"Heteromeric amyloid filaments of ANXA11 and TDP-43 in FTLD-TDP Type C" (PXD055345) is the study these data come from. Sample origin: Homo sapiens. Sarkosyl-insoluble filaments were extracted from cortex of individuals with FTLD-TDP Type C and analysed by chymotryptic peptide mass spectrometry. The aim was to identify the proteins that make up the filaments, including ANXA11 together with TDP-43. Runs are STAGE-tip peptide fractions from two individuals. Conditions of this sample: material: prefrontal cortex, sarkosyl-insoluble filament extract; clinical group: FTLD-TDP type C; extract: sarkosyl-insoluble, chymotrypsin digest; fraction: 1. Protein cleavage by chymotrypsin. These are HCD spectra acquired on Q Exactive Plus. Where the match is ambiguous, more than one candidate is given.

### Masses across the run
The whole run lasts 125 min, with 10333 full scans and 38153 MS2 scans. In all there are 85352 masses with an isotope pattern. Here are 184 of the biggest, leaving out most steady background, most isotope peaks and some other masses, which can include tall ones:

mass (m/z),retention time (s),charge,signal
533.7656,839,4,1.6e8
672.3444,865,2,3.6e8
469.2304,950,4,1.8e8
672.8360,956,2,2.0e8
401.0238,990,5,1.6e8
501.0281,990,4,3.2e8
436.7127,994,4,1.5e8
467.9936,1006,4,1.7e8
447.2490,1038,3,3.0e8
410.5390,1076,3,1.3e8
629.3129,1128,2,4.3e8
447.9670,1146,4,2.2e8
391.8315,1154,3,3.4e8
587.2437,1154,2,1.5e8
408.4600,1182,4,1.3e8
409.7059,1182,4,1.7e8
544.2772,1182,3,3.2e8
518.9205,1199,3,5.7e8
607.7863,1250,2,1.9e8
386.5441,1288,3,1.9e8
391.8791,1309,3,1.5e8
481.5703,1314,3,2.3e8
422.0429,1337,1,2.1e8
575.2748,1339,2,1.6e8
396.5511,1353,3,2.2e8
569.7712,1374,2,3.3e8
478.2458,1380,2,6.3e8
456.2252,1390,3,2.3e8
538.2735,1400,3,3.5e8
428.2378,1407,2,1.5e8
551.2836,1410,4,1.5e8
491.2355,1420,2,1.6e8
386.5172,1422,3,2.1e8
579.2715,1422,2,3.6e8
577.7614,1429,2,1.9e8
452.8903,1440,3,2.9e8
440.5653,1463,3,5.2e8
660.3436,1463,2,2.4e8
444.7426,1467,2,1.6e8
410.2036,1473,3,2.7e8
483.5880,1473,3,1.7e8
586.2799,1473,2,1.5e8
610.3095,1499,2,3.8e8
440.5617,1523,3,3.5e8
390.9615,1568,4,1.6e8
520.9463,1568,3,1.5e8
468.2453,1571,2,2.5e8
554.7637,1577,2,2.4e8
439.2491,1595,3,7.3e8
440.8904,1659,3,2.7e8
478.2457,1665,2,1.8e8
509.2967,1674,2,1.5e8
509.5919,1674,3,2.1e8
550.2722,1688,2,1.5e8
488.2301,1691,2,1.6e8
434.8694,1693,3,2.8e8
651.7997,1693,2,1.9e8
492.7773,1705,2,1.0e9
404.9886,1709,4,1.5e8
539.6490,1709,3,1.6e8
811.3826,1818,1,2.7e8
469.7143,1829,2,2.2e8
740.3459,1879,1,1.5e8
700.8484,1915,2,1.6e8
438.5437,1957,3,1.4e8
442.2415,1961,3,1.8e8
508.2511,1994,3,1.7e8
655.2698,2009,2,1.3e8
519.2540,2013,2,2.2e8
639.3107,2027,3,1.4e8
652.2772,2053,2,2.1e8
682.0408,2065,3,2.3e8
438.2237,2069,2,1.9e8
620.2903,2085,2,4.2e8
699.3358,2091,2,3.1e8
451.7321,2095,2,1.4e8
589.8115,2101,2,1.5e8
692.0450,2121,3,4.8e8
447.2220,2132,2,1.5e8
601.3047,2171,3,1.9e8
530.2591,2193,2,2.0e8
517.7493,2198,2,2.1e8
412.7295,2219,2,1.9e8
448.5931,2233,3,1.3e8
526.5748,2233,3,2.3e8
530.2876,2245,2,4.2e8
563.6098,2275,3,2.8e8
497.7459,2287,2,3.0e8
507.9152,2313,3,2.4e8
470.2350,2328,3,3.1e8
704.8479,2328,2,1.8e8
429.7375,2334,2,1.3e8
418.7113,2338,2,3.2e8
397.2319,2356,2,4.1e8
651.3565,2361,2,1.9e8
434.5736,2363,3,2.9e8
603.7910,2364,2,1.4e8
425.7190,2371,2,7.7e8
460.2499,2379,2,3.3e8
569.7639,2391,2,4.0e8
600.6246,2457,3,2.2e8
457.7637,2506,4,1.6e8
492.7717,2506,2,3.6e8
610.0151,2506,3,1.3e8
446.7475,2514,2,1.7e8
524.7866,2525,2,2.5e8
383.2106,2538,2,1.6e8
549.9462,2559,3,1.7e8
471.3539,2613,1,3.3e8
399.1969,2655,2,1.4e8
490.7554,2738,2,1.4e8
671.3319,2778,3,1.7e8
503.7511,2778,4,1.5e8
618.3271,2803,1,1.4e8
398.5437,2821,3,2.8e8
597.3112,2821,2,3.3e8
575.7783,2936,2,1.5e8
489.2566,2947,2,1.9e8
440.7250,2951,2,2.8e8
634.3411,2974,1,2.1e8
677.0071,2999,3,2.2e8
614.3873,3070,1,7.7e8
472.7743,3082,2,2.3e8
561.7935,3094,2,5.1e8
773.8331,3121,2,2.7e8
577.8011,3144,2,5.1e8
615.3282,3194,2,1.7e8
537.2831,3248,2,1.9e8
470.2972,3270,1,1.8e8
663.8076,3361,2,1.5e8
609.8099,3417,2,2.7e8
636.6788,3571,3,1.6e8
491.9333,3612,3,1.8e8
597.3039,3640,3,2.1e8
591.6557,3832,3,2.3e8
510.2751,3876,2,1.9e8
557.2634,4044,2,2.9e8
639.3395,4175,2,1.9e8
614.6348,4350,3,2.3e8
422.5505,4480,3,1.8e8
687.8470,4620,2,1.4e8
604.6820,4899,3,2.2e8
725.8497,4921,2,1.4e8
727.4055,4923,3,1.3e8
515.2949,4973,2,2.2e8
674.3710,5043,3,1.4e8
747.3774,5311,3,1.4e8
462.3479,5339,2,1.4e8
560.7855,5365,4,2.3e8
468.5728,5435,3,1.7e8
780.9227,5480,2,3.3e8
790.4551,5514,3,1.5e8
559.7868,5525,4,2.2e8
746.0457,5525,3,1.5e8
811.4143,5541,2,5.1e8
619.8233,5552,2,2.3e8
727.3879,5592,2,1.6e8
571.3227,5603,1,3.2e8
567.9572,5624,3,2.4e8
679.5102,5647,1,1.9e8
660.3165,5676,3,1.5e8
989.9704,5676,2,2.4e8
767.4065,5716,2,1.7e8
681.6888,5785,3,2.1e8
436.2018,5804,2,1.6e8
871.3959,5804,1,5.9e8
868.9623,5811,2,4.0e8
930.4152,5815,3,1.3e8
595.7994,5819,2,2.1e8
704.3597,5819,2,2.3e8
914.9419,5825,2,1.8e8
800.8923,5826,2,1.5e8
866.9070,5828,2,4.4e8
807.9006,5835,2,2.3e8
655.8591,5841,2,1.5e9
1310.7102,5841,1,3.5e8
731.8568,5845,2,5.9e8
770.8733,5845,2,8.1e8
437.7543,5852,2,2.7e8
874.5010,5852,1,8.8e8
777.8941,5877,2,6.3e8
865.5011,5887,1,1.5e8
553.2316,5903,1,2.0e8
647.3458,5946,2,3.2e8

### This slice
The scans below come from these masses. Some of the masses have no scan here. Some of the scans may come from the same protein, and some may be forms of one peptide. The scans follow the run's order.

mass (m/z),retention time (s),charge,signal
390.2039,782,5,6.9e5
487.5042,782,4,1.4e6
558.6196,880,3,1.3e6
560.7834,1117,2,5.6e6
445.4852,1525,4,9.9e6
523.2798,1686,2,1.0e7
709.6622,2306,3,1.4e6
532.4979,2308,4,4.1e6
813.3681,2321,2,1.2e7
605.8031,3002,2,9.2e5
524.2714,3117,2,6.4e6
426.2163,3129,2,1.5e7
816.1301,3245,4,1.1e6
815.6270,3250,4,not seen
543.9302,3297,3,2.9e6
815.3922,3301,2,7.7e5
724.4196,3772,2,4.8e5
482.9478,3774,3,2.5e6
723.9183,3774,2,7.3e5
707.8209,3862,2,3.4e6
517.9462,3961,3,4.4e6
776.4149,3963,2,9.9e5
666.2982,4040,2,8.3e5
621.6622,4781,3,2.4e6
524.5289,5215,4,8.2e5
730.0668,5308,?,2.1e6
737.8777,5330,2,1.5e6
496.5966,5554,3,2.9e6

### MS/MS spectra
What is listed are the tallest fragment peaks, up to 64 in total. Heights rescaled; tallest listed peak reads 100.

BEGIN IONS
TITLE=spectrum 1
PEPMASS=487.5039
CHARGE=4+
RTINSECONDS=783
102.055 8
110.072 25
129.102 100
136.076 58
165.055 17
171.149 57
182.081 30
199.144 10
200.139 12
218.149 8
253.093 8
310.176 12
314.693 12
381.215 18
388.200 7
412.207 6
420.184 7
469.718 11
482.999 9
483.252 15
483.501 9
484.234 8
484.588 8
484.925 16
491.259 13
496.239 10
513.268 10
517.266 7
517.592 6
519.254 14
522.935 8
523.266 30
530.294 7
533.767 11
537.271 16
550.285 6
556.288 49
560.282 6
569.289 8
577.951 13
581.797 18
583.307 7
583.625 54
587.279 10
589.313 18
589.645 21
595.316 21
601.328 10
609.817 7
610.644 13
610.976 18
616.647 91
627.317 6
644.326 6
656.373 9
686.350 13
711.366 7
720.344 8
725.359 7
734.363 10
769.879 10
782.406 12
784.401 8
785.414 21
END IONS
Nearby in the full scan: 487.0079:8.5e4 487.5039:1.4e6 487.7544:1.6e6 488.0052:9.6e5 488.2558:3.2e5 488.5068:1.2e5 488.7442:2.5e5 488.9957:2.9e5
Rank 1: VVDRSVEHDKASKDAKY (almost certain)
Identified fragments: imm. E at 102.055, imm. H at 110.072, imm. Y at 136.076, a(2) at 171.149, y(1) at 182.081, b(2) at 199.144, KA internal at 200.139, HD internal at 253.093, y(2) at 310.176, y(3) at 381.215, y(10)+++ at 388.200, p-H2O++++ at 482.999, p-NH3++++ at 483.252, p-NH3++++ isotope at 483.501, b(13)+++ at 484.588, y(4) at 496.239, y(9)++ at 513.268, b(9)++ at 519.254, b(14)+++ at 522.935, y(10)++ at 581.797, b(10)++ at 583.307, y(15)+++ at 583.625, b(16)+++ at 589.313, b(16)+++ isotope at 589.645, b(11)-H2O++ at 609.817, y(16)+++ at 616.647, b(6) at 656.373, y(6) at 711.366, y(7) at 782.406, b(7) at 785.414

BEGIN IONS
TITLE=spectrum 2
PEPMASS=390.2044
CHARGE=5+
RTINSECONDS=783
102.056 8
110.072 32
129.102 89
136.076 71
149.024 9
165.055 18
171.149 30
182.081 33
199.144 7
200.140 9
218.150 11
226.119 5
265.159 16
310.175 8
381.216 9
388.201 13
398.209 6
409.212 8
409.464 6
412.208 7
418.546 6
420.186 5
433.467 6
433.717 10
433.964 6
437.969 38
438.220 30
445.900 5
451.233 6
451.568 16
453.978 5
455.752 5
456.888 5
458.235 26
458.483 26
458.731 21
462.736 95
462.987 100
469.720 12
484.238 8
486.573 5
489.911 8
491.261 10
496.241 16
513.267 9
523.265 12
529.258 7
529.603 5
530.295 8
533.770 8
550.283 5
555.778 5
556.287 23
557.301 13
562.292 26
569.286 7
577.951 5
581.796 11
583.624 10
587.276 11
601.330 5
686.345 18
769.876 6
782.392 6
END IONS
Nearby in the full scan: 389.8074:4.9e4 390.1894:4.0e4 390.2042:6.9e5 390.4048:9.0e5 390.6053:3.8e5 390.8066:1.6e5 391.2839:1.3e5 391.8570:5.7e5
The same neutral mass as scan 1, at another charge and at about the same time. Shared peaks include scan 1's y(1), y(2), y(3), y(4), y(9)++, y(10)++, y(10)+++ and y(15)+++.
Rank 1: VVDRSVEHDKASKDAKY (almost certain)
Identified fragments: imm. E at 102.056, imm. H at 110.072, imm. Y at 136.076, a(2) at 171.149, y(1) at 182.081, b(2) at 199.144, y(2) at 310.175, y(3) at 381.216, y(10)+++ at 388.201, y(8)++ at 455.752, VDRS internal at 458.235, y(4) at 496.241, y(9)++ at 513.267, b(5) at 557.301, y(10)++ at 581.796, y(15)+++ at 583.624

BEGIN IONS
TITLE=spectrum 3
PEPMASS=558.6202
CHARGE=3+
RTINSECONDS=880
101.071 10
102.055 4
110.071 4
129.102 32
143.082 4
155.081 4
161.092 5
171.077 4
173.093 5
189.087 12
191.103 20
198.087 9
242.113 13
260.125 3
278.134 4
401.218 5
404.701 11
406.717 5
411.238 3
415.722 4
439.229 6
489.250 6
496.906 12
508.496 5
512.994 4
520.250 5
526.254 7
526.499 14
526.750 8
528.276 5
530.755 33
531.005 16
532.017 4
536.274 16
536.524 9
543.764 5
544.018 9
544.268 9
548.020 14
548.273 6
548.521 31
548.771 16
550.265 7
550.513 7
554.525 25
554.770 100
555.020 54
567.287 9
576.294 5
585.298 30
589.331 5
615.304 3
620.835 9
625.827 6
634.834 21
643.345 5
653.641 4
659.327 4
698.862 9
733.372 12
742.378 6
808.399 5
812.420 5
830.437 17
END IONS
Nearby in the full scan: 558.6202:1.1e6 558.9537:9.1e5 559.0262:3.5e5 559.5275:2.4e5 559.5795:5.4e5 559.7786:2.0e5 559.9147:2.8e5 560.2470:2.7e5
Rank 1: SKKTGSPGSPGAGGVQSTA (highly likely)
Identified fragments: imm. Q at 101.071, y(2)-H2O at 173.093, y(2) at 191.103, GSP internal at 242.113, y(3)-H2O at 260.125, y(3) at 278.134, b(9)-H2O++ at 406.717, b(9)++ at 415.722, PGAGGV internal at 439.229, b(12)++ at 528.276, y(6)-H2O at 544.268, b(13)-NH3++ at 548.273, b(14)-H2O++ at 576.294, b(14)++ at 585.298, b(6) at 589.331, b(15)-H2O++ at 625.827, b(15)++ at 634.834, b(16)++ at 698.862, b(17)-H2O++ at 733.372, b(17)++ at 742.378, b(9)-H2O at 812.420, b(9) at 830.437

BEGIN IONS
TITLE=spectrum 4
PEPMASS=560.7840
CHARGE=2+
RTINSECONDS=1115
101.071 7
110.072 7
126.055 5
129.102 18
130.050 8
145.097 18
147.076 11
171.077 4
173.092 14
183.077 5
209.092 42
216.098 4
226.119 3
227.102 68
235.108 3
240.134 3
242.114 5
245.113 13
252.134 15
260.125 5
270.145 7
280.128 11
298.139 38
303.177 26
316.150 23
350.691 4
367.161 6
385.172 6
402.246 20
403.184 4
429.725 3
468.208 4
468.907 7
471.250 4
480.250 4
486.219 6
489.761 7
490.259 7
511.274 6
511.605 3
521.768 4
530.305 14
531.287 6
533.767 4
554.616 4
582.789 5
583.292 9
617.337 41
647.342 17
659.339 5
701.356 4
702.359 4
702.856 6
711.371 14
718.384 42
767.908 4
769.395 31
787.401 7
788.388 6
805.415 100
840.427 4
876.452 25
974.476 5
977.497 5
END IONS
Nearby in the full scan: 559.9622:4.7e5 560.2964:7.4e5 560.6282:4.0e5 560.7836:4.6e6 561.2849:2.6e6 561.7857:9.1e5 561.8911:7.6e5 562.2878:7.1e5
Rank 1: unknown

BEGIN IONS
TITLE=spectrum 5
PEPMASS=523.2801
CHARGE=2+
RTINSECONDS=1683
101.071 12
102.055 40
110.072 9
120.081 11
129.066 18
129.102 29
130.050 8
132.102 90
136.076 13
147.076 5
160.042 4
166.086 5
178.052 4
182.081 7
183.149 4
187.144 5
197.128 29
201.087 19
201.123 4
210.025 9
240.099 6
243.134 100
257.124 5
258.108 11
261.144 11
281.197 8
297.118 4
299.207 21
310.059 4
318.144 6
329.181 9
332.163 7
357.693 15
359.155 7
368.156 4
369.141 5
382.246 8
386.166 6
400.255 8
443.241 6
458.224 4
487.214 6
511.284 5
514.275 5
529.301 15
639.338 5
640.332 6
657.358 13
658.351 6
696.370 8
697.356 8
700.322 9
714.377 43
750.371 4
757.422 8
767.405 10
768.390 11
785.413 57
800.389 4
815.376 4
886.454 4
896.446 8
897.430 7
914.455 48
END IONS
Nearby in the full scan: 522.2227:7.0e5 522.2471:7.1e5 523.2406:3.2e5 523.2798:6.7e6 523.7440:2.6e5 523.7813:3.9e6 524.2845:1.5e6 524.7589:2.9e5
Rank 1: KAVTEQGAEL (almost certain)
Identified fragments: imm. Q at 101.071, imm. E at 102.055, GA internal at 129.066, y(1) at 132.102, AE internal at 201.087, VT internal at 201.123, EQ-H2O internal at 240.099, y(2)-H2O at 243.134, QGA internal at 257.124, EQ internal at 258.108, y(2) at 261.144, b(3)-H2O at 281.197, b(3) at 299.207, b(6)++ at 329.181, b(7)++ at 357.693, TEQ internal at 359.155, b(4)-H2O at 382.246, EQGA internal at 386.166, b(4) at 400.255, VTEQ internal at 458.224, b(5)-H2O at 511.284, p-H2O++ at 514.275, b(5) at 529.301, b(6)-NH3 at 640.332, b(6) at 657.358, b(7)-H2O at 696.370, b(7)-NH3 at 697.356, b(7) at 714.377, a(8) at 757.422, b(8)-H2O at 767.405, b(8)-NH3 at 768.390, b(8) at 785.413, b(9)-H2O at 896.446, b(9)-NH3 at 897.430, b(9) at 914.455

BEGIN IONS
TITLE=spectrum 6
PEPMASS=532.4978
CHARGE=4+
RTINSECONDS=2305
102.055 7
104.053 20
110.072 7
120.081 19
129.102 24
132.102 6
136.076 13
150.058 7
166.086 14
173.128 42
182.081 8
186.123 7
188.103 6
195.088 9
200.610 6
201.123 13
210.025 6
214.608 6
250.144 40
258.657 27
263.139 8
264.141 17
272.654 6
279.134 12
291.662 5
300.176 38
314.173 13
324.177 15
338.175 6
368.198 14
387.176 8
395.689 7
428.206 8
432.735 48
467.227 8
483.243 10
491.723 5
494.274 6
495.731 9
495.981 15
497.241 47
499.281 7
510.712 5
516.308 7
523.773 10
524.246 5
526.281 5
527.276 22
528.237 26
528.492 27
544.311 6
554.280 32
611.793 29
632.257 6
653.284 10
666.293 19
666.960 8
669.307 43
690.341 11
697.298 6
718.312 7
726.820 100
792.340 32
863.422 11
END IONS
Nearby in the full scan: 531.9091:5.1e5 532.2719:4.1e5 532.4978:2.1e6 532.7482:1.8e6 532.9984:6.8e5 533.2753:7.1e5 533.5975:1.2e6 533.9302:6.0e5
Rank 1: KRC[Carbamidomethyl]VMDDDNEVRDRATF (almost certain)
Identified fragments: imm. E at 102.055, imm. M at 104.053, imm. F at 120.081, y(1) at 166.086, b(3)-NH3++ at 214.608, b(4)-NH3++ at 264.141, b(4)++ at 272.654, b(6)-NH3++ at 387.176, b(6)++ at 395.689, b(3)-NH3 at 428.206, y(7)++ at 432.735, y(4) at 494.274, b(8)++ at 510.712, b(4)-NH3 at 527.276, p-NH3++++ at 528.237, p-NH3++++ isotope at 528.492, y(9)++ at 554.280, y(10)++ at 611.793, b(10)++ at 632.257, y(16)+++ at 666.960, y(11)++ at 669.307, y(12)-NH3++ at 718.312, y(12)++ at 726.820, y(13)++ at 792.340

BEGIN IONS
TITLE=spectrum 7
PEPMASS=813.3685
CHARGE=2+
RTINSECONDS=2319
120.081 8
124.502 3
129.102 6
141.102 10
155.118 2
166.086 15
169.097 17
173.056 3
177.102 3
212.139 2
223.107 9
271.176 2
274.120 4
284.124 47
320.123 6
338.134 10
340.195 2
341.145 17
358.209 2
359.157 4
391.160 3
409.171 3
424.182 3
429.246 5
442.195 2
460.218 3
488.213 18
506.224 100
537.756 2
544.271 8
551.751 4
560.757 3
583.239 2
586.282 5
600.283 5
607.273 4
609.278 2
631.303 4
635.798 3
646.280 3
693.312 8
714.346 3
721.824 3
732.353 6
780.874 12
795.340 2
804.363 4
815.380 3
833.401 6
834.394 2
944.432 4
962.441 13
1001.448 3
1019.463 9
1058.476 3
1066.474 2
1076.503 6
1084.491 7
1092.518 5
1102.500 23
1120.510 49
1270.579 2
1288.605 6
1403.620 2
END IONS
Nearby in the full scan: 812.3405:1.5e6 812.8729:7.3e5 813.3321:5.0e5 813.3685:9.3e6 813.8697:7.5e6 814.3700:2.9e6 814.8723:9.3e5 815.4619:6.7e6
Rank 1: KAASADSTTEGTPADGF (highly likely)
Identified fragments: imm. F at 120.081, PA-CO internal at 141.102, y(1) at 166.086, PA internal at 169.097, DG internal at 173.056, y(2) at 223.107, b(3) at 271.176, PAD internal at 284.124, y(3)-H2O at 320.123, y(3) at 338.134, b(4)-H2O at 340.195, PADG internal at 341.145, b(4) at 358.209, y(4)-H2O at 391.160, y(4) at 409.171, b(5) at 429.246, y(5)-H2O at 488.213, y(5) at 506.224, b(6) at 544.271, b(12)-H2O++ at 551.751, b(12)++ at 560.757, b(13)-H2O++ at 600.283, y(6) at 607.273, b(13)++ at 609.278, b(7) at 631.303, b(14)-H2O++ at 635.798, y(7)-H2O at 646.280, b(15)-H2O++ at 693.312, b(8)-H2O at 714.346, b(16)-H2O++ at 721.824, b(8) at 732.353, p-H2O++ at 804.363, b(9)-H2O at 815.380, b(9) at 833.401, b(10)-H2O at 944.432, b(10) at 962.441, b(11)-H2O at 1001.448, b(11) at 1019.463, a(12) at 1092.518, b(12)-H2O at 1102.500, b(12) at 1120.510, b(14)-H2O at 1270.579, b(14) at 1288.605, b(15) at 1403.620

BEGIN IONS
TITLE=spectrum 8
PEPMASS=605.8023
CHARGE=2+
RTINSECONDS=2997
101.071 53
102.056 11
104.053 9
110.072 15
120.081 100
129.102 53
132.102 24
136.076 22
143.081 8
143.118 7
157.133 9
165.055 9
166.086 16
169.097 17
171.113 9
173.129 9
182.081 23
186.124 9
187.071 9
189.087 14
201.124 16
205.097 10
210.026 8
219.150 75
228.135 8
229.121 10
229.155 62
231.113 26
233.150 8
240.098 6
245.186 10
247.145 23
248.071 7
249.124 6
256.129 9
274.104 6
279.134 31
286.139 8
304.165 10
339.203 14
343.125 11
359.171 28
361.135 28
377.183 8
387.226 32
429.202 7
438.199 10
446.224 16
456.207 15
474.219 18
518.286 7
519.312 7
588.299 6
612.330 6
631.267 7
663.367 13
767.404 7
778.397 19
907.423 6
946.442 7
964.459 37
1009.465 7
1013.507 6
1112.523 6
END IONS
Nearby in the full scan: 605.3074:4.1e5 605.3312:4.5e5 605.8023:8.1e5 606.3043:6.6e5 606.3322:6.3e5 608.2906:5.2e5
Rank 1: VFGEDGSGKTTL (almost certain)
Identified fragments: imm. E at 102.056, imm. F at 120.081, y(1) at 132.102, a(2) at 219.150, y(2) at 233.150, b(2) at 247.145, b(3) at 304.165, y(10)-NH3++ at 474.219, y(5) at 519.312, y(7) at 663.367, y(8) at 778.397, y(10)-H2O at 946.442, y(10) at 964.459

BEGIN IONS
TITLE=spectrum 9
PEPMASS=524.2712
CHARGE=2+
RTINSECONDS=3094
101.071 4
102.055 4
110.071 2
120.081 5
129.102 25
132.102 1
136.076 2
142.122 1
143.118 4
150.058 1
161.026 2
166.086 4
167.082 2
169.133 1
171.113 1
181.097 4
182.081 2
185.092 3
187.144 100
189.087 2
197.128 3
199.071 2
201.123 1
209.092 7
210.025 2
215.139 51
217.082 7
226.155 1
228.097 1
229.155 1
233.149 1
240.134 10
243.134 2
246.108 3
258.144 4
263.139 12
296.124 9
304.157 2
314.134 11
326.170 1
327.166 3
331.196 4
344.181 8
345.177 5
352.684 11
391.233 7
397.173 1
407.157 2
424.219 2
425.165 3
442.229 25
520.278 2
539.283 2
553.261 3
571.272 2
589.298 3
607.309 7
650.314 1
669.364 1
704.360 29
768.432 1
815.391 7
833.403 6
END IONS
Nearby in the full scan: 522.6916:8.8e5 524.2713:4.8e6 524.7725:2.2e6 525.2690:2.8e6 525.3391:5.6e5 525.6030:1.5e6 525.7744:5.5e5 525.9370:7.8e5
Rank 1: TLEPSEKPF (almost certain)
Identified fragments: imm. E at 102.055, imm. F at 120.081, y(1) at 166.086, PS-H2O internal at 167.082, PS internal at 185.092, a(2) at 187.144, SE-CO internal at 189.087, b(2)-H2O at 197.128, SE-H2O internal at 199.071, b(2) at 215.139, SE internal at 217.082, KP internal at 226.155, EK-H2O internal at 240.134, LE internal at 243.134, EK internal at 258.144, y(2) at 263.139, EPS-H2O internal at 296.124, y(5)++ at 304.157, EPS internal at 314.134, b(3)-H2O at 326.170, SEK-H2O internal at 327.166, b(3) at 344.181, SEK internal at 345.177, y(6)++ at 352.684, y(3) at 391.233, PSEK internal at 442.229, y(4) at 520.278, PSEKP internal at 539.283, y(5)-H2O at 589.298, y(5) at 607.309, y(6) at 704.360, y(7)-H2O at 815.391, y(7) at 833.403

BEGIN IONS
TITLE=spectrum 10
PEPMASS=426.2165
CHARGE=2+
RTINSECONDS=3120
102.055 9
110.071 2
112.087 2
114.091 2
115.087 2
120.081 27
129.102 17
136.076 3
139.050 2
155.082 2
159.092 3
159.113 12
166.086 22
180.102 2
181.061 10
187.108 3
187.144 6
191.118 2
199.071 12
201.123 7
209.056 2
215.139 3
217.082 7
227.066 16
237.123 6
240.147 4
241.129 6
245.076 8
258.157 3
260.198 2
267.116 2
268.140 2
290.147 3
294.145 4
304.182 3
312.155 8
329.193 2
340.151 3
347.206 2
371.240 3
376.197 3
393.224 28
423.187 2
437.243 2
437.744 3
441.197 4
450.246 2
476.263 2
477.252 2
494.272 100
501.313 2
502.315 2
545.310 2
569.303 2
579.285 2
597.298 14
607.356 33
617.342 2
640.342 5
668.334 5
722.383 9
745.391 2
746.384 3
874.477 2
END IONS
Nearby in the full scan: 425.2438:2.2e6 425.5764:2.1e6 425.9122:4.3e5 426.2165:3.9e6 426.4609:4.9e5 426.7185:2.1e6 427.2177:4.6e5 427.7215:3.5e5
Rank 1: EDITRAF (almost certain)
Identified fragments: a(1) at 102.055, imm. R-NH3 at 112.087, imm. F at 120.081, y(1) at 166.086, IT-CO internal at 187.144, IT internal at 215.139, a(2) at 217.082, b(2)-H2O at 227.066, y(2) at 237.123, TR-H2O internal at 240.147, b(2) at 245.076, TR internal at 258.157, y(5)++ at 304.182, TRA internal at 329.193, b(3)-H2O at 340.151, ITR internal at 371.240, y(3)-NH3 at 376.197, y(3) at 393.224, b(4)-H2O at 441.197, y(4)-H2O at 476.263, y(4) at 494.272, b(5)-H2O at 597.298, y(5) at 607.356, b(6)-H2O at 668.334, y(6) at 722.383

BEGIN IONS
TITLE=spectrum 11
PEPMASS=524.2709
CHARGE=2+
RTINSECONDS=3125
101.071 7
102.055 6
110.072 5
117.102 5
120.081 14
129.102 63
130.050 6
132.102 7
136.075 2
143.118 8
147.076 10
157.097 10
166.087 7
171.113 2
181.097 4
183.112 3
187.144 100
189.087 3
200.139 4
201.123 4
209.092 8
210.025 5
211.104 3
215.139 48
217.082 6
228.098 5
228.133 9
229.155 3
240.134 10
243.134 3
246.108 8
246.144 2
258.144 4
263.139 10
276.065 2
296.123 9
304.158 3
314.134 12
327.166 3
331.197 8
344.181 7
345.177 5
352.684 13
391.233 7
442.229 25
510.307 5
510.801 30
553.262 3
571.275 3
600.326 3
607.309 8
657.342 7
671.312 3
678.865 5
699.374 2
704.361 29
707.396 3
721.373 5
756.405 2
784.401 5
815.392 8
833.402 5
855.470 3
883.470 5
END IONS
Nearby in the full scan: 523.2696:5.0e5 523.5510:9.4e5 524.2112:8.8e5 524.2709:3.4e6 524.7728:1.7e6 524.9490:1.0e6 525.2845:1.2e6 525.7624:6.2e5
The same precursor as scan 9. The peaks in common include that scan's y(1), y(2), y(3), y(5), y(5)++, y(6), y(6)++ and y(7).
Rank 1: TLEPSEKPF (almost certain)
Identified fragments: imm. E at 102.055, imm. F at 120.081, y(1) at 166.087, a(2) at 187.144, SE-CO internal at 189.087, b(2) at 215.139, SE internal at 217.082, EK-H2O internal at 240.134, LE internal at 243.134, EK internal at 258.144, y(2) at 263.139, EPS-H2O internal at 296.123, y(5)++ at 304.158, EPS internal at 314.134, SEK-H2O internal at 327.166, b(3) at 344.181, SEK internal at 345.177, y(6)++ at 352.684, y(3) at 391.233, PSEK internal at 442.229, y(5) at 607.309, y(6) at 704.361, y(7)-H2O at 815.392, y(7) at 833.402

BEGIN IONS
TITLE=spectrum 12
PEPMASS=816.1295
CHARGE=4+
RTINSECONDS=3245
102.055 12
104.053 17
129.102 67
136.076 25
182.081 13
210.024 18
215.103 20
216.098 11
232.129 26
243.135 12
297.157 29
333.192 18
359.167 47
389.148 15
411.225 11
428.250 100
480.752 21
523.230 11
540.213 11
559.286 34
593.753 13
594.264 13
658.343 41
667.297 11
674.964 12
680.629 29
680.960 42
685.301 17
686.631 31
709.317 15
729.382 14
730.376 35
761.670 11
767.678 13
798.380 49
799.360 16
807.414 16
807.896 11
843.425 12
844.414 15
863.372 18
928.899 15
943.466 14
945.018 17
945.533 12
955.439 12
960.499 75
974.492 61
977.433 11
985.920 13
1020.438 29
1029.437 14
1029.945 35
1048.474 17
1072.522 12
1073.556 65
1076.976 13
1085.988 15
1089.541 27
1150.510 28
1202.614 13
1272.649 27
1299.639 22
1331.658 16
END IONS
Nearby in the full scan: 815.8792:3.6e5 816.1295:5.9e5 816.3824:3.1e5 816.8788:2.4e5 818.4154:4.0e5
Rank 1: EGQAHGADRSGKDGVMEMNSIEPAKETTTNV as its M+2 isotope (highly likely)
Identified fragments: a(1) at 102.055, imm. M at 104.053, y(2)-NH3 at 215.103, y(2) at 232.129, DRS internal at 359.167, IEPA internal at 411.225, y(9)++ at 480.752, b(5) at 523.230, b(20)+++ at 686.631, b(17)++ at 863.372, b(18)++ at 928.899, y(9)-NH3 at 943.466, y(9) at 960.499, b(19)++ at 985.920, b(20)-H2O++ at 1020.438, b(20)++ at 1029.437, b(20)++ isotope at 1029.945, b(11)-H2O at 1048.474, y(10)-NH3 at 1072.522, b(21)-H2O++ at 1076.976, b(21)++ at 1085.988, y(10) at 1089.541, b(22)++ at 1150.510, y(11) at 1202.614, y(12)-NH3 at 1272.649

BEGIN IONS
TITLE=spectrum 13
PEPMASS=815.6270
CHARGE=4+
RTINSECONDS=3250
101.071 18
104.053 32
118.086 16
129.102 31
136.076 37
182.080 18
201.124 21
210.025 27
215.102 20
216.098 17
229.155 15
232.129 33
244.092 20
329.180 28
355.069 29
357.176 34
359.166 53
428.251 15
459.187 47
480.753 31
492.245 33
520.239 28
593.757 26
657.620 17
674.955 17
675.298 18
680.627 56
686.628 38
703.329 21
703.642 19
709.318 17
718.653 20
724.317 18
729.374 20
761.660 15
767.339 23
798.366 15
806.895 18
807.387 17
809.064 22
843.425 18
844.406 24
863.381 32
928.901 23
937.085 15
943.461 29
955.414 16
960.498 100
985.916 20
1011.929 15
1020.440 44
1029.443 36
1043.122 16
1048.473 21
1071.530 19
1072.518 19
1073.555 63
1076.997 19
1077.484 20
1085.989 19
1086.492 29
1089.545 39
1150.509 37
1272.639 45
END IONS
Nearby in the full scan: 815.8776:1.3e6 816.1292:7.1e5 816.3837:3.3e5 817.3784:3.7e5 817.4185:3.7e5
Rank 1: EGQAHGADRSGKDGVMEMNSIEPAKETTTNV (highly likely)
Identified fragments: imm. Q at 101.071, imm. M at 104.053, y(1) at 118.086, SI internal at 201.124, y(2)-NH3 at 215.102, TN internal at 216.098, y(2) at 232.129, GAD internal at 244.092, AKE internal at 329.180, DRS internal at 359.166, y(9)++ at 480.753, b(19)+++ at 657.620, b(14)-NH3++ at 675.298, b(20)+++ at 686.628, b(21)+++ at 724.317, b(22)+++ at 767.339, b(17)++ at 863.381, b(18)++ at 928.901, y(9)-NH3 at 943.461, y(9) at 960.498, b(19)++ at 985.916, b(20)-H2O++ at 1020.440, b(20)++ at 1029.443, y(10)-H2O at 1071.530, y(10)-NH3 at 1072.518, b(21)-NH3++ at 1077.484, b(21)++ at 1085.989, b(21)++ isotope at 1086.492, y(10) at 1089.545, b(22)++ at 1150.509, y(12)-NH3 at 1272.639

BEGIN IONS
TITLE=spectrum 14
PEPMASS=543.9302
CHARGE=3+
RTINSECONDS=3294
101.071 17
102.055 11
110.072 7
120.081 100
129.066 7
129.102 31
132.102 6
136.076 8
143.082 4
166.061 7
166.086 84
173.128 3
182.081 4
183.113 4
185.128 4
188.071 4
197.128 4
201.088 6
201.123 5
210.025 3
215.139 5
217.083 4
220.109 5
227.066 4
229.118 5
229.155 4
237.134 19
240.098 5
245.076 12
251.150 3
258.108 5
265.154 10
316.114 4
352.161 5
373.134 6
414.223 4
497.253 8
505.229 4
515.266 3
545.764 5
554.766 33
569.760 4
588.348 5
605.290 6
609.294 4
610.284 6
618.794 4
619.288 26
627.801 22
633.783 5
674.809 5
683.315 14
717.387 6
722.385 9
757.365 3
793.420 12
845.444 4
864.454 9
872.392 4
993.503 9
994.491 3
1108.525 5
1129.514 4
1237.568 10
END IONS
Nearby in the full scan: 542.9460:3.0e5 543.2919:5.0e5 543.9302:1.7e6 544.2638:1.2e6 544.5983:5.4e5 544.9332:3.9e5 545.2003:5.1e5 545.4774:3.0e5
Rank 1: VHDKELAAEDEQVF (almost certain)
Identified fragments: imm. Q at 101.071, imm. E at 102.055, imm. H at 110.072, imm. F at 120.081, AA internal at 143.082, y(1) at 166.086, LA internal at 185.128, AE internal at 201.088, ED-CO internal at 217.083, ED-H2O internal at 227.066, b(2) at 237.134, EQ-H2O internal at 240.098, ED internal at 245.076, EQ internal at 258.108, y(2) at 265.154, AED internal at 316.114, b(3) at 352.161, DEQ internal at 373.134, b(9)++ at 497.253, y(4)-NH3 at 505.229, b(10)-H2O++ at 545.764, b(10)++ at 554.766, b(5) at 609.294, b(11)-H2O++ at 610.284, b(11)++ at 619.288, b(12)-NH3++ at 674.809, b(12)++ at 683.315, b(6) at 722.385, b(7) at 793.420, b(8) at 864.454, b(9) at 993.503, b(10) at 1108.525, b(11) at 1237.568

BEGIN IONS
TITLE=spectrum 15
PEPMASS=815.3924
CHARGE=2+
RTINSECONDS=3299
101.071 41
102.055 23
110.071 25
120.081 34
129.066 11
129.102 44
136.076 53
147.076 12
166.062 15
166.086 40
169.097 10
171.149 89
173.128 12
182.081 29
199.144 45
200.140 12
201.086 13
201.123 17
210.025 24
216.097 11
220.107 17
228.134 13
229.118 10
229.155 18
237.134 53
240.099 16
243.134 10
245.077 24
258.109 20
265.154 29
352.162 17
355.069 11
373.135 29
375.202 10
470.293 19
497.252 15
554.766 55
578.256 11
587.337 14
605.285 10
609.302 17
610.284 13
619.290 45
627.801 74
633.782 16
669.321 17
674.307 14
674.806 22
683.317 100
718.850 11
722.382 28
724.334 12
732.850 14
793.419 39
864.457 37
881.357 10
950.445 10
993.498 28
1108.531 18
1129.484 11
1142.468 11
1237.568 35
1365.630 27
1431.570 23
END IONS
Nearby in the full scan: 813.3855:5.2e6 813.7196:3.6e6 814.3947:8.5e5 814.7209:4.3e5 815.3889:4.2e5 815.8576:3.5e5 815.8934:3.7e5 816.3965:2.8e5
The same neutral mass as scan 14, in a different charge state and at about the same time. Shared peaks include that scan's b(9)++, b(10), b(10)++, b(11), b(11)++, b(12)++, y(1) and y(2).
Rank 1: VHDKELAAEDEQVF (almost certain)
Identified fragments: imm. Q at 101.071, imm. E at 102.055, imm. H at 110.071, imm. F at 120.081, y(1) at 166.086, QV-CO internal at 200.140, AE internal at 201.086, QV internal at 228.134, b(2) at 237.134, EQ-H2O internal at 240.099, EL internal at 243.134, ED internal at 245.077, EQ internal at 258.109, y(2) at 265.154, b(3) at 352.162, DEQ internal at 373.135, y(3)-H2O at 375.202, b(9)++ at 497.252, b(10)++ at 554.766, b(5) at 609.302, b(11)-H2O++ at 610.284, b(11)++ at 619.290, b(12)-H2O++ at 674.307, b(12)-NH3++ at 674.806, b(12)++ at 683.317, b(6) at 722.382, b(13)-NH3++ at 724.334, b(13)++ at 732.850, b(7) at 793.419, b(8) at 864.457, b(9) at 993.498, b(10) at 1108.531, b(11) at 1237.568, b(12) at 1365.630

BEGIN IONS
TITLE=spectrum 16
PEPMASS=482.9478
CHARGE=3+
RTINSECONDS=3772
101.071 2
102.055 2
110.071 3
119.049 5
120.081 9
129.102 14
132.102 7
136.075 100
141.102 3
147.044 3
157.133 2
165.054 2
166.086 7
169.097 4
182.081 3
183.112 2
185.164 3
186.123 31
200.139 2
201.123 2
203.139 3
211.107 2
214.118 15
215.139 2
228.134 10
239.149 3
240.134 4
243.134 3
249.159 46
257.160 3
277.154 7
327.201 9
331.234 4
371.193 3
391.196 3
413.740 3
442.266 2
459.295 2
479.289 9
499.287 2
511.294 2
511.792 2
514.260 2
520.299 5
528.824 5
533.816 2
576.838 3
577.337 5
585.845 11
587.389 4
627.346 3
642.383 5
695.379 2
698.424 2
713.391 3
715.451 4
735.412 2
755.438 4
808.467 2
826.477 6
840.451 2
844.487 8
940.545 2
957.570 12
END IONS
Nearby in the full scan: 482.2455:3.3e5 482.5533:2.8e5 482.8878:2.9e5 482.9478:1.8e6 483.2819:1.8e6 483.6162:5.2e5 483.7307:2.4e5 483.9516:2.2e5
Rank 1: YLNVLEQKQKAL (almost certain)
Identified fragments: imm. Q at 101.071, imm. E at 102.055, y(1) at 132.102, imm. Y at 136.075, NV-CO internal at 186.123, KA internal at 200.139, y(2) at 203.139, NV internal at 214.118, LE-CO internal at 215.139, LN internal at 228.134, LE internal at 243.134, a(2) at 249.159, QK internal at 257.160, b(2) at 277.154, LNV internal at 327.201, y(3) at 331.234, LEQ internal at 371.193, b(3) at 391.196, y(7)-H2O++ at 413.740, y(4)-NH3 at 442.266, y(4) at 459.295, y(8)++ at 479.289, LEQK internal at 499.287, EQKQ internal at 514.260, y(9)++ at 528.824, y(10)-H2O++ at 576.838, y(10)-NH3++ at 577.337, y(10)++ at 585.845, y(5) at 587.389, y(11)++ at 642.383, y(6)-NH3 at 698.424, y(6) at 715.451, y(7)-H2O at 826.477, y(7) at 844.487, y(8)-NH3 at 940.545, y(8) at 957.570

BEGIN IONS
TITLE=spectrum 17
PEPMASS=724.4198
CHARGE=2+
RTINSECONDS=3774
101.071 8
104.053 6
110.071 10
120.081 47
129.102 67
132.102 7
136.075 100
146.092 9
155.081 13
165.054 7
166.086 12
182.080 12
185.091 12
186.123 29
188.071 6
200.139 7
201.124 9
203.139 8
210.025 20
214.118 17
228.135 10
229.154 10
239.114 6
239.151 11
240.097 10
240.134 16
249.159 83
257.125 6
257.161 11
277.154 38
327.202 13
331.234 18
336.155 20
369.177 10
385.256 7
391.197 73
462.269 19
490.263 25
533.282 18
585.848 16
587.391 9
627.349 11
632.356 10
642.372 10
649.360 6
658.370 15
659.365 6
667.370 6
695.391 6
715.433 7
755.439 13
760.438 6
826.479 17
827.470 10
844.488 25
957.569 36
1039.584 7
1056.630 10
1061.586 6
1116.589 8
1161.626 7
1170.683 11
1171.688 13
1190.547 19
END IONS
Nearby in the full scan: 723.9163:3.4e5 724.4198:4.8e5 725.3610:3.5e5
Rank 1: YLNVLEQKQKAL as its M+1 isotope (almost certain)
Identified fragments: imm. Q at 101.071, y(1) at 132.102, imm. Y at 136.075, NV-CO internal at 186.123, KA internal at 200.139, y(2) at 203.139, NV internal at 214.118, LN internal at 228.135, a(2) at 249.159, QK internal at 257.161, b(2) at 277.154, LNV internal at 327.202, y(3) at 331.234, KQK internal at 385.256, b(3) at 391.197, a(4) at 462.269, b(4) at 490.263, y(10)++ at 585.848, y(5) at 587.391, b(11)-H2O++ at 649.360, b(11)++ at 658.370, y(7)-H2O at 826.479, y(7) at 844.488, y(8) at 957.569, y(9) at 1056.630, y(10) at 1170.683, y(10) isotope at 1171.688

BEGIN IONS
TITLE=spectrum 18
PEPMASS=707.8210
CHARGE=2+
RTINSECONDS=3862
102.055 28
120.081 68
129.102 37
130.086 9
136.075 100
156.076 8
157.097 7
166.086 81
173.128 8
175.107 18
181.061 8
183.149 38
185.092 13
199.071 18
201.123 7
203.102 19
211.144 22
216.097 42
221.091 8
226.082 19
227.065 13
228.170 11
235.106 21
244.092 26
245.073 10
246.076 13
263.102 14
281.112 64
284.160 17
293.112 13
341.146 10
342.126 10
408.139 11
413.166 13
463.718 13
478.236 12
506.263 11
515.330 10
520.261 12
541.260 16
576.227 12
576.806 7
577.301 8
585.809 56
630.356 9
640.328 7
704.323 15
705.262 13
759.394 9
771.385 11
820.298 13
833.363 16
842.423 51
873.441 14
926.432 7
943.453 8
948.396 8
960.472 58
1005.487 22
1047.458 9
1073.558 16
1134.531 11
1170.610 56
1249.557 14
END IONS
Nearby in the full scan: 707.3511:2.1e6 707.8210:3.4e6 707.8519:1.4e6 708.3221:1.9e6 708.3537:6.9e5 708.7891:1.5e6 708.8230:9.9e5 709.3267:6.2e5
Rank 1: TTVKPEDAYEDF (almost certain)
Identified fragments: imm. E at 102.055, imm. F at 120.081, imm. Y at 136.075, y(1) at 166.086, a(2) at 175.107, b(2)-H2O at 185.092, b(2) at 203.102, y(2)-H2O at 263.102, y(2) at 281.112, b(3)-H2O at 284.160, PED internal at 342.126, YED internal at 408.139, PEDA internal at 413.166, PEDAY internal at 576.227, b(7) at 771.385, b(8) at 842.423, b(9) at 1005.487, b(10) at 1134.531, b(11) at 1249.557

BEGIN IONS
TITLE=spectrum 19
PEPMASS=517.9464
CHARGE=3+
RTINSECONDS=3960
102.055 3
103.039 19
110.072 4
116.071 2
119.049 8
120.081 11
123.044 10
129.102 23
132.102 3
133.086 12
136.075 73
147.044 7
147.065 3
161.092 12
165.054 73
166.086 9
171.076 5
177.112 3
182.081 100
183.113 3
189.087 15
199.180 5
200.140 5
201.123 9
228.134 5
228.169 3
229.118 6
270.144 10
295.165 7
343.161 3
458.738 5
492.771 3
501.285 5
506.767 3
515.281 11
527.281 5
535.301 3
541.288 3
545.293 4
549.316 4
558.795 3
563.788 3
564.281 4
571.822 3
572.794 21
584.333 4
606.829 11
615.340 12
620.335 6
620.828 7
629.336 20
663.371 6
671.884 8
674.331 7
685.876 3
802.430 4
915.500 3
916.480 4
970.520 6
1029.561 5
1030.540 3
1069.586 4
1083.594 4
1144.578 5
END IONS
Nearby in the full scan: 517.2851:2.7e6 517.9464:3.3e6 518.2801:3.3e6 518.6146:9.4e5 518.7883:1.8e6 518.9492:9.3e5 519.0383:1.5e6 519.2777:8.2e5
Rank 1: TSVKEEKNLDLLY (almost certain)
Identified fragments: imm. E at 102.055, imm. Y at 136.075, a(2) at 161.092, b(2)-H2O at 171.076, y(1) at 182.081, b(2) at 189.087, NL-CO internal at 200.140, LD-CO internal at 201.123, NL internal at 228.134, VK internal at 228.169, LD internal at 229.118, b(3)-H2O at 270.144, y(2) at 295.165, NLD internal at 343.161, b(8)++ at 458.738, b(9)-NH3++ at 506.767, b(9)++ at 515.281, b(5)-H2O at 527.281, b(5) at 545.293, b(10)-H2O++ at 563.788, b(10)-NH3++ at 564.281, b(10)++ at 572.794, b(11)-H2O++ at 620.335, b(11)-NH3++ at 620.828, b(11)++ at 629.336, b(6) at 674.331, b(12)++ at 685.876, b(7) at 802.430, b(8) at 916.480, b(9) at 1029.561, b(10) at 1144.578

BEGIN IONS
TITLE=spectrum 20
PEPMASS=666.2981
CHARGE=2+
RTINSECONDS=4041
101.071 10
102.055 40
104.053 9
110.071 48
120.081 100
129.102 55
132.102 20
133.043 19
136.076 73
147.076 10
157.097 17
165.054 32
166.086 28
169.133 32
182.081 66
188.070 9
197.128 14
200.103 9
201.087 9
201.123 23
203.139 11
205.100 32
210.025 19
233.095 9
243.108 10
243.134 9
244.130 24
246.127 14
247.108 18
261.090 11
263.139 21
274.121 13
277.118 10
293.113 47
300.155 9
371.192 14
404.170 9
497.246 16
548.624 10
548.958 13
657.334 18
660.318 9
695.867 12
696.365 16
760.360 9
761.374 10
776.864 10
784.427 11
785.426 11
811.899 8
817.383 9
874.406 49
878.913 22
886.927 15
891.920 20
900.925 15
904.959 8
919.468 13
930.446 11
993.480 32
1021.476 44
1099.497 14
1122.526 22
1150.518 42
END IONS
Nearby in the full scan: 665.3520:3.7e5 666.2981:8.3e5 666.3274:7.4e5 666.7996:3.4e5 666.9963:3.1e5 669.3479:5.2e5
Rank 1: TMLREEGGFEY (almost certain)
Identified fragments: imm. E at 102.055, imm. M at 104.053, imm. F at 120.081, imm. Y at 136.076, y(1) at 182.081, a(2) at 205.100, b(2) at 233.095, y(2)-H2O at 293.113, b(6) at 760.360, b(7) at 817.383, b(8) at 874.406, a(9) at 993.480, b(9) at 1021.476, y(9) at 1099.497, a(10) at 1122.526, b(10) at 1150.518

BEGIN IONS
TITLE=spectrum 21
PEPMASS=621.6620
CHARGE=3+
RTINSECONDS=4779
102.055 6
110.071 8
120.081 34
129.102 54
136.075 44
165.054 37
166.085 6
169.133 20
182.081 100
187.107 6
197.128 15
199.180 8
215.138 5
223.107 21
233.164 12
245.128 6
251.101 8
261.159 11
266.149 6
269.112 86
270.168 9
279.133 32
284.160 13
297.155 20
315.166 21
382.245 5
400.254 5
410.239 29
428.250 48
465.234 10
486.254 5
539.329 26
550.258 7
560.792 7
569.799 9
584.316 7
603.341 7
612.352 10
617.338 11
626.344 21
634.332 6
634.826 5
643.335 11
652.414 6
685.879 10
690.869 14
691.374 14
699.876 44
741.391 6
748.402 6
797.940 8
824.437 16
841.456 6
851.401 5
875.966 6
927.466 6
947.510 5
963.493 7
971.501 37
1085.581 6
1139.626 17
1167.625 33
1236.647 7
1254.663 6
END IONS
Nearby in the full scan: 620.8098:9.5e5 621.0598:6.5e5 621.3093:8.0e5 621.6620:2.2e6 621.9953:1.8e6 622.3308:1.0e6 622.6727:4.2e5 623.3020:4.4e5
Rank 1: EGKIPGTNRQGIFPVSY (almost certain)
Identified fragments: a(1) at 102.055, imm. F at 120.081, imm. Y at 136.075, PV-CO internal at 169.133, y(1) at 182.081, VS internal at 187.107, PV internal at 197.128, IF-CO internal at 233.164, FP internal at 245.128, y(2)-H2O at 251.101, IF internal at 261.159, PVS-H2O internal at 266.149, y(2) at 269.112, PVS internal at 284.160, b(3)-H2O at 297.155, b(3) at 315.166, a(4) at 400.254, b(4)-H2O at 410.239, b(4) at 428.250, y(4) at 465.234, b(11)-H2O++ at 560.792, b(11)++ at 569.799, b(12)-H2O++ at 617.338, b(12)++ at 626.344, b(13)-H2O++ at 690.869, b(13)-H2O++ isotope at 691.374, b(13)++ at 699.876, b(14)++ at 748.402, b(15)++ at 797.940, b(16)++ at 841.456

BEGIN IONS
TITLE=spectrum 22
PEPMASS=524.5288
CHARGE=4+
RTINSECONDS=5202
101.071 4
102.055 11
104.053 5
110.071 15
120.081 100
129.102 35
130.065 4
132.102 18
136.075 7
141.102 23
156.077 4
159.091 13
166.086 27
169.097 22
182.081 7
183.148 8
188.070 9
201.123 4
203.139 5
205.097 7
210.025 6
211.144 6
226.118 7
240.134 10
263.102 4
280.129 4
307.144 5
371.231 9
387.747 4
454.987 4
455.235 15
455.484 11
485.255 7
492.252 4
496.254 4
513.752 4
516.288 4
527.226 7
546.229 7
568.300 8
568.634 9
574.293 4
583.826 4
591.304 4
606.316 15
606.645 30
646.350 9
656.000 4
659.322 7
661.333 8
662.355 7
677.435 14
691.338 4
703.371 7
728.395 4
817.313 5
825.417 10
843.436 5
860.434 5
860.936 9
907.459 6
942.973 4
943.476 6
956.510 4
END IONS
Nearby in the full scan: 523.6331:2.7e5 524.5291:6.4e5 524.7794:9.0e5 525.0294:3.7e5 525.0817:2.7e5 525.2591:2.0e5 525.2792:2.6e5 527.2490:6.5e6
Rank 1: IPAGWDNEKKIAILHENF (almost certain)
Identified fragments: imm. E at 102.055, imm. H at 110.071, imm. F at 120.081, imm. W at 159.091, y(1) at 166.086, a(2) at 183.148, b(2) at 211.144, PAG internal at 226.118, y(2)-NH3 at 263.102, y(2) at 280.129, y(17)++++ at 496.254, PAGWD internal at 527.226, y(4) at 546.229, y(5) at 659.322, y(17)+++ at 661.333, b(12)++ at 662.355, y(12)++ at 728.395, y(7)-H2O at 825.417, y(7) at 843.436, y(15)++ at 907.459, y(16)++ at 942.973, y(16)++ isotope at 943.476, y(8) at 956.510

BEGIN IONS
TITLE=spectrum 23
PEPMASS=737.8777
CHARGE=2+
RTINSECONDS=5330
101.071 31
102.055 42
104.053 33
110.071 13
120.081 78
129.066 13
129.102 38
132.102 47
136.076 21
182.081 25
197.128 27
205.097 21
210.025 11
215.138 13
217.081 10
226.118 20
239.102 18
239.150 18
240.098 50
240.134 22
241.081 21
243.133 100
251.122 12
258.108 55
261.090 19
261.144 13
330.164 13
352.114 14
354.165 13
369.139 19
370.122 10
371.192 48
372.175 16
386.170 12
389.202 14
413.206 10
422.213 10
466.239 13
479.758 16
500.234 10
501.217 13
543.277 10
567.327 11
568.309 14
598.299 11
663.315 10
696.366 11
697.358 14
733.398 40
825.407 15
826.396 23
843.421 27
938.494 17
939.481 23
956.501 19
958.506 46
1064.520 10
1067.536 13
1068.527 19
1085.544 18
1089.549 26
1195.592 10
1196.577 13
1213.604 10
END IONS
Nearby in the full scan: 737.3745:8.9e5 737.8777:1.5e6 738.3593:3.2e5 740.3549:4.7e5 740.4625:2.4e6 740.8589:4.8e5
Rank 1: QKSAGLEEIEQEL as its M+1 isotope (highly likely)
Identified fragments: a(1) at 101.071, imm. E at 102.055, AG internal at 129.066, y(1) at 132.102, b(2)-H2O at 239.150, EQ-H2O internal at 240.098, b(2)-NH3 at 240.134, y(2)-H2O at 243.133, EQ internal at 258.108, y(2) at 261.144, y(3)-H2O at 371.192, y(3)-NH3 at 372.175, y(3) at 389.202, b(8)-H2O++ at 413.206, b(8)++ at 422.213, y(4)-H2O at 500.234, y(4)-NH3 at 501.217, b(10)++ at 543.277, b(6)-H2O at 567.327, b(6)-NH3 at 568.309, b(11)-H2O++ at 598.299, b(12)-NH3++ at 663.315, b(7)-H2O at 696.366, b(8)-H2O at 825.407, b(8)-NH3 at 826.396, b(8) at 843.421, b(9)-H2O at 938.494, b(9)-NH3 at 939.481, b(9) at 956.501, b(10)-H2O at 1067.536, b(10)-NH3 at 1068.527, b(10) at 1085.544, b(11)-H2O at 1195.592, b(11)-NH3 at 1196.577, b(11) at 1213.604

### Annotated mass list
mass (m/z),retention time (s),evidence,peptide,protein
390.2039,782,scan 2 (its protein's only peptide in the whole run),VVDRSVEHDKASKDAKY,PSMD5 (rests on one peptide)
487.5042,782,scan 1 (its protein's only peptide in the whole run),VVDRSVEHDKASKDAKY,PSMD5 (rests on one peptide)
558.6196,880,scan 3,SKKTGSPGSPGAGGVQSTA,DYNC1LI2
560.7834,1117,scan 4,unlabelled,-
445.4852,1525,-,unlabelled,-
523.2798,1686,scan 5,KAVTEQGAEL,YWHAQ
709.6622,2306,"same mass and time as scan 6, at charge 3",KRC[Carbamidomethyl]VMDDDNEVRDRATF,COPG1
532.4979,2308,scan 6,KRC[Carbamidomethyl]VMDDDNEVRDRATF,COPG1
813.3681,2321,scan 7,KAASADSTTEGTPADGF,-
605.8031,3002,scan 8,VFGEDGSGKTTL,DYNC1LI2
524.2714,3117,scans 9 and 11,TLEPSEKPF,COPG1 (or a close relative)
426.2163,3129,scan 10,EDITRAF,SLC2A3 (or a close relative)
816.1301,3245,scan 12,EGQAHGADRSGKDGVMEMNSIEPAKETTTNV as its M+2 isotope,SLC2A3
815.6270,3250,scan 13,EGQAHGADRSGKDGVMEMNSIEPAKETTTNV,SLC2A3
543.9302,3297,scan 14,VHDKELAAEDEQVF,DYNC1LI2
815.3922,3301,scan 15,VHDKELAAEDEQVF,DYNC1LI2
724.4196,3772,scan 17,YLNVLEQKQKAL as its M+1 isotope,COPG1
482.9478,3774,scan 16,YLNVLEQKQKAL,COPG1
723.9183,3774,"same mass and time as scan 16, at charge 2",YLNVLEQKQKAL,COPG1
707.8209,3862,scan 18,TTVKPEDAYEDF,DYNC1LI2
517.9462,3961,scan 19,TSVKEEKNLDLLY,DYNC1LI2
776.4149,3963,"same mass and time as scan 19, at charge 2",TSVKEEKNLDLLY,DYNC1LI2
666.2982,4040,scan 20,TMLREEGGFEY,COPG1
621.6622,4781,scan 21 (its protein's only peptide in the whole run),EGKIPGTNRQGIFPVSY,SORBS2 (rests on one peptide)
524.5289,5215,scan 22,IPAGWDNEKKIAILHENF,DYNC1LI2
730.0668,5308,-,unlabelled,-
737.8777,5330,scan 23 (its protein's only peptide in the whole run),QKSAGLEEIEQEL as its M+1 isotope,BCAS3 (rests on one peptide)
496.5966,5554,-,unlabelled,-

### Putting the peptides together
- Scans 3, 8, 14, 15, 18, 19 and 22: 6 peptides of Cytoplasmic dynein 1 light intermediate chain 2 (DYNC1LI2, O43237). These scans cover residues 59-70, 272-284, 310-339, 349-362 and 438-456 of its 492 residues.
- Scans 6, 9, 11, 16, 17 and 20: 4 peptides of Coatomer subunit gamma-1 (COPG1, Q9Y678). These scans cover residues 403-413, 514-542 and 566-574 of its 874 residues. 1 of the peptides could also come from a close relative.
- Scans 10, 12 and 13: 2 peptides of Solute carrier family 2, facilitated glucose transporter member 3 (SLC2A3, P11169). These scans cover residues 459-496 of its 496 residues. 1 of the peptides could also come from a close relative.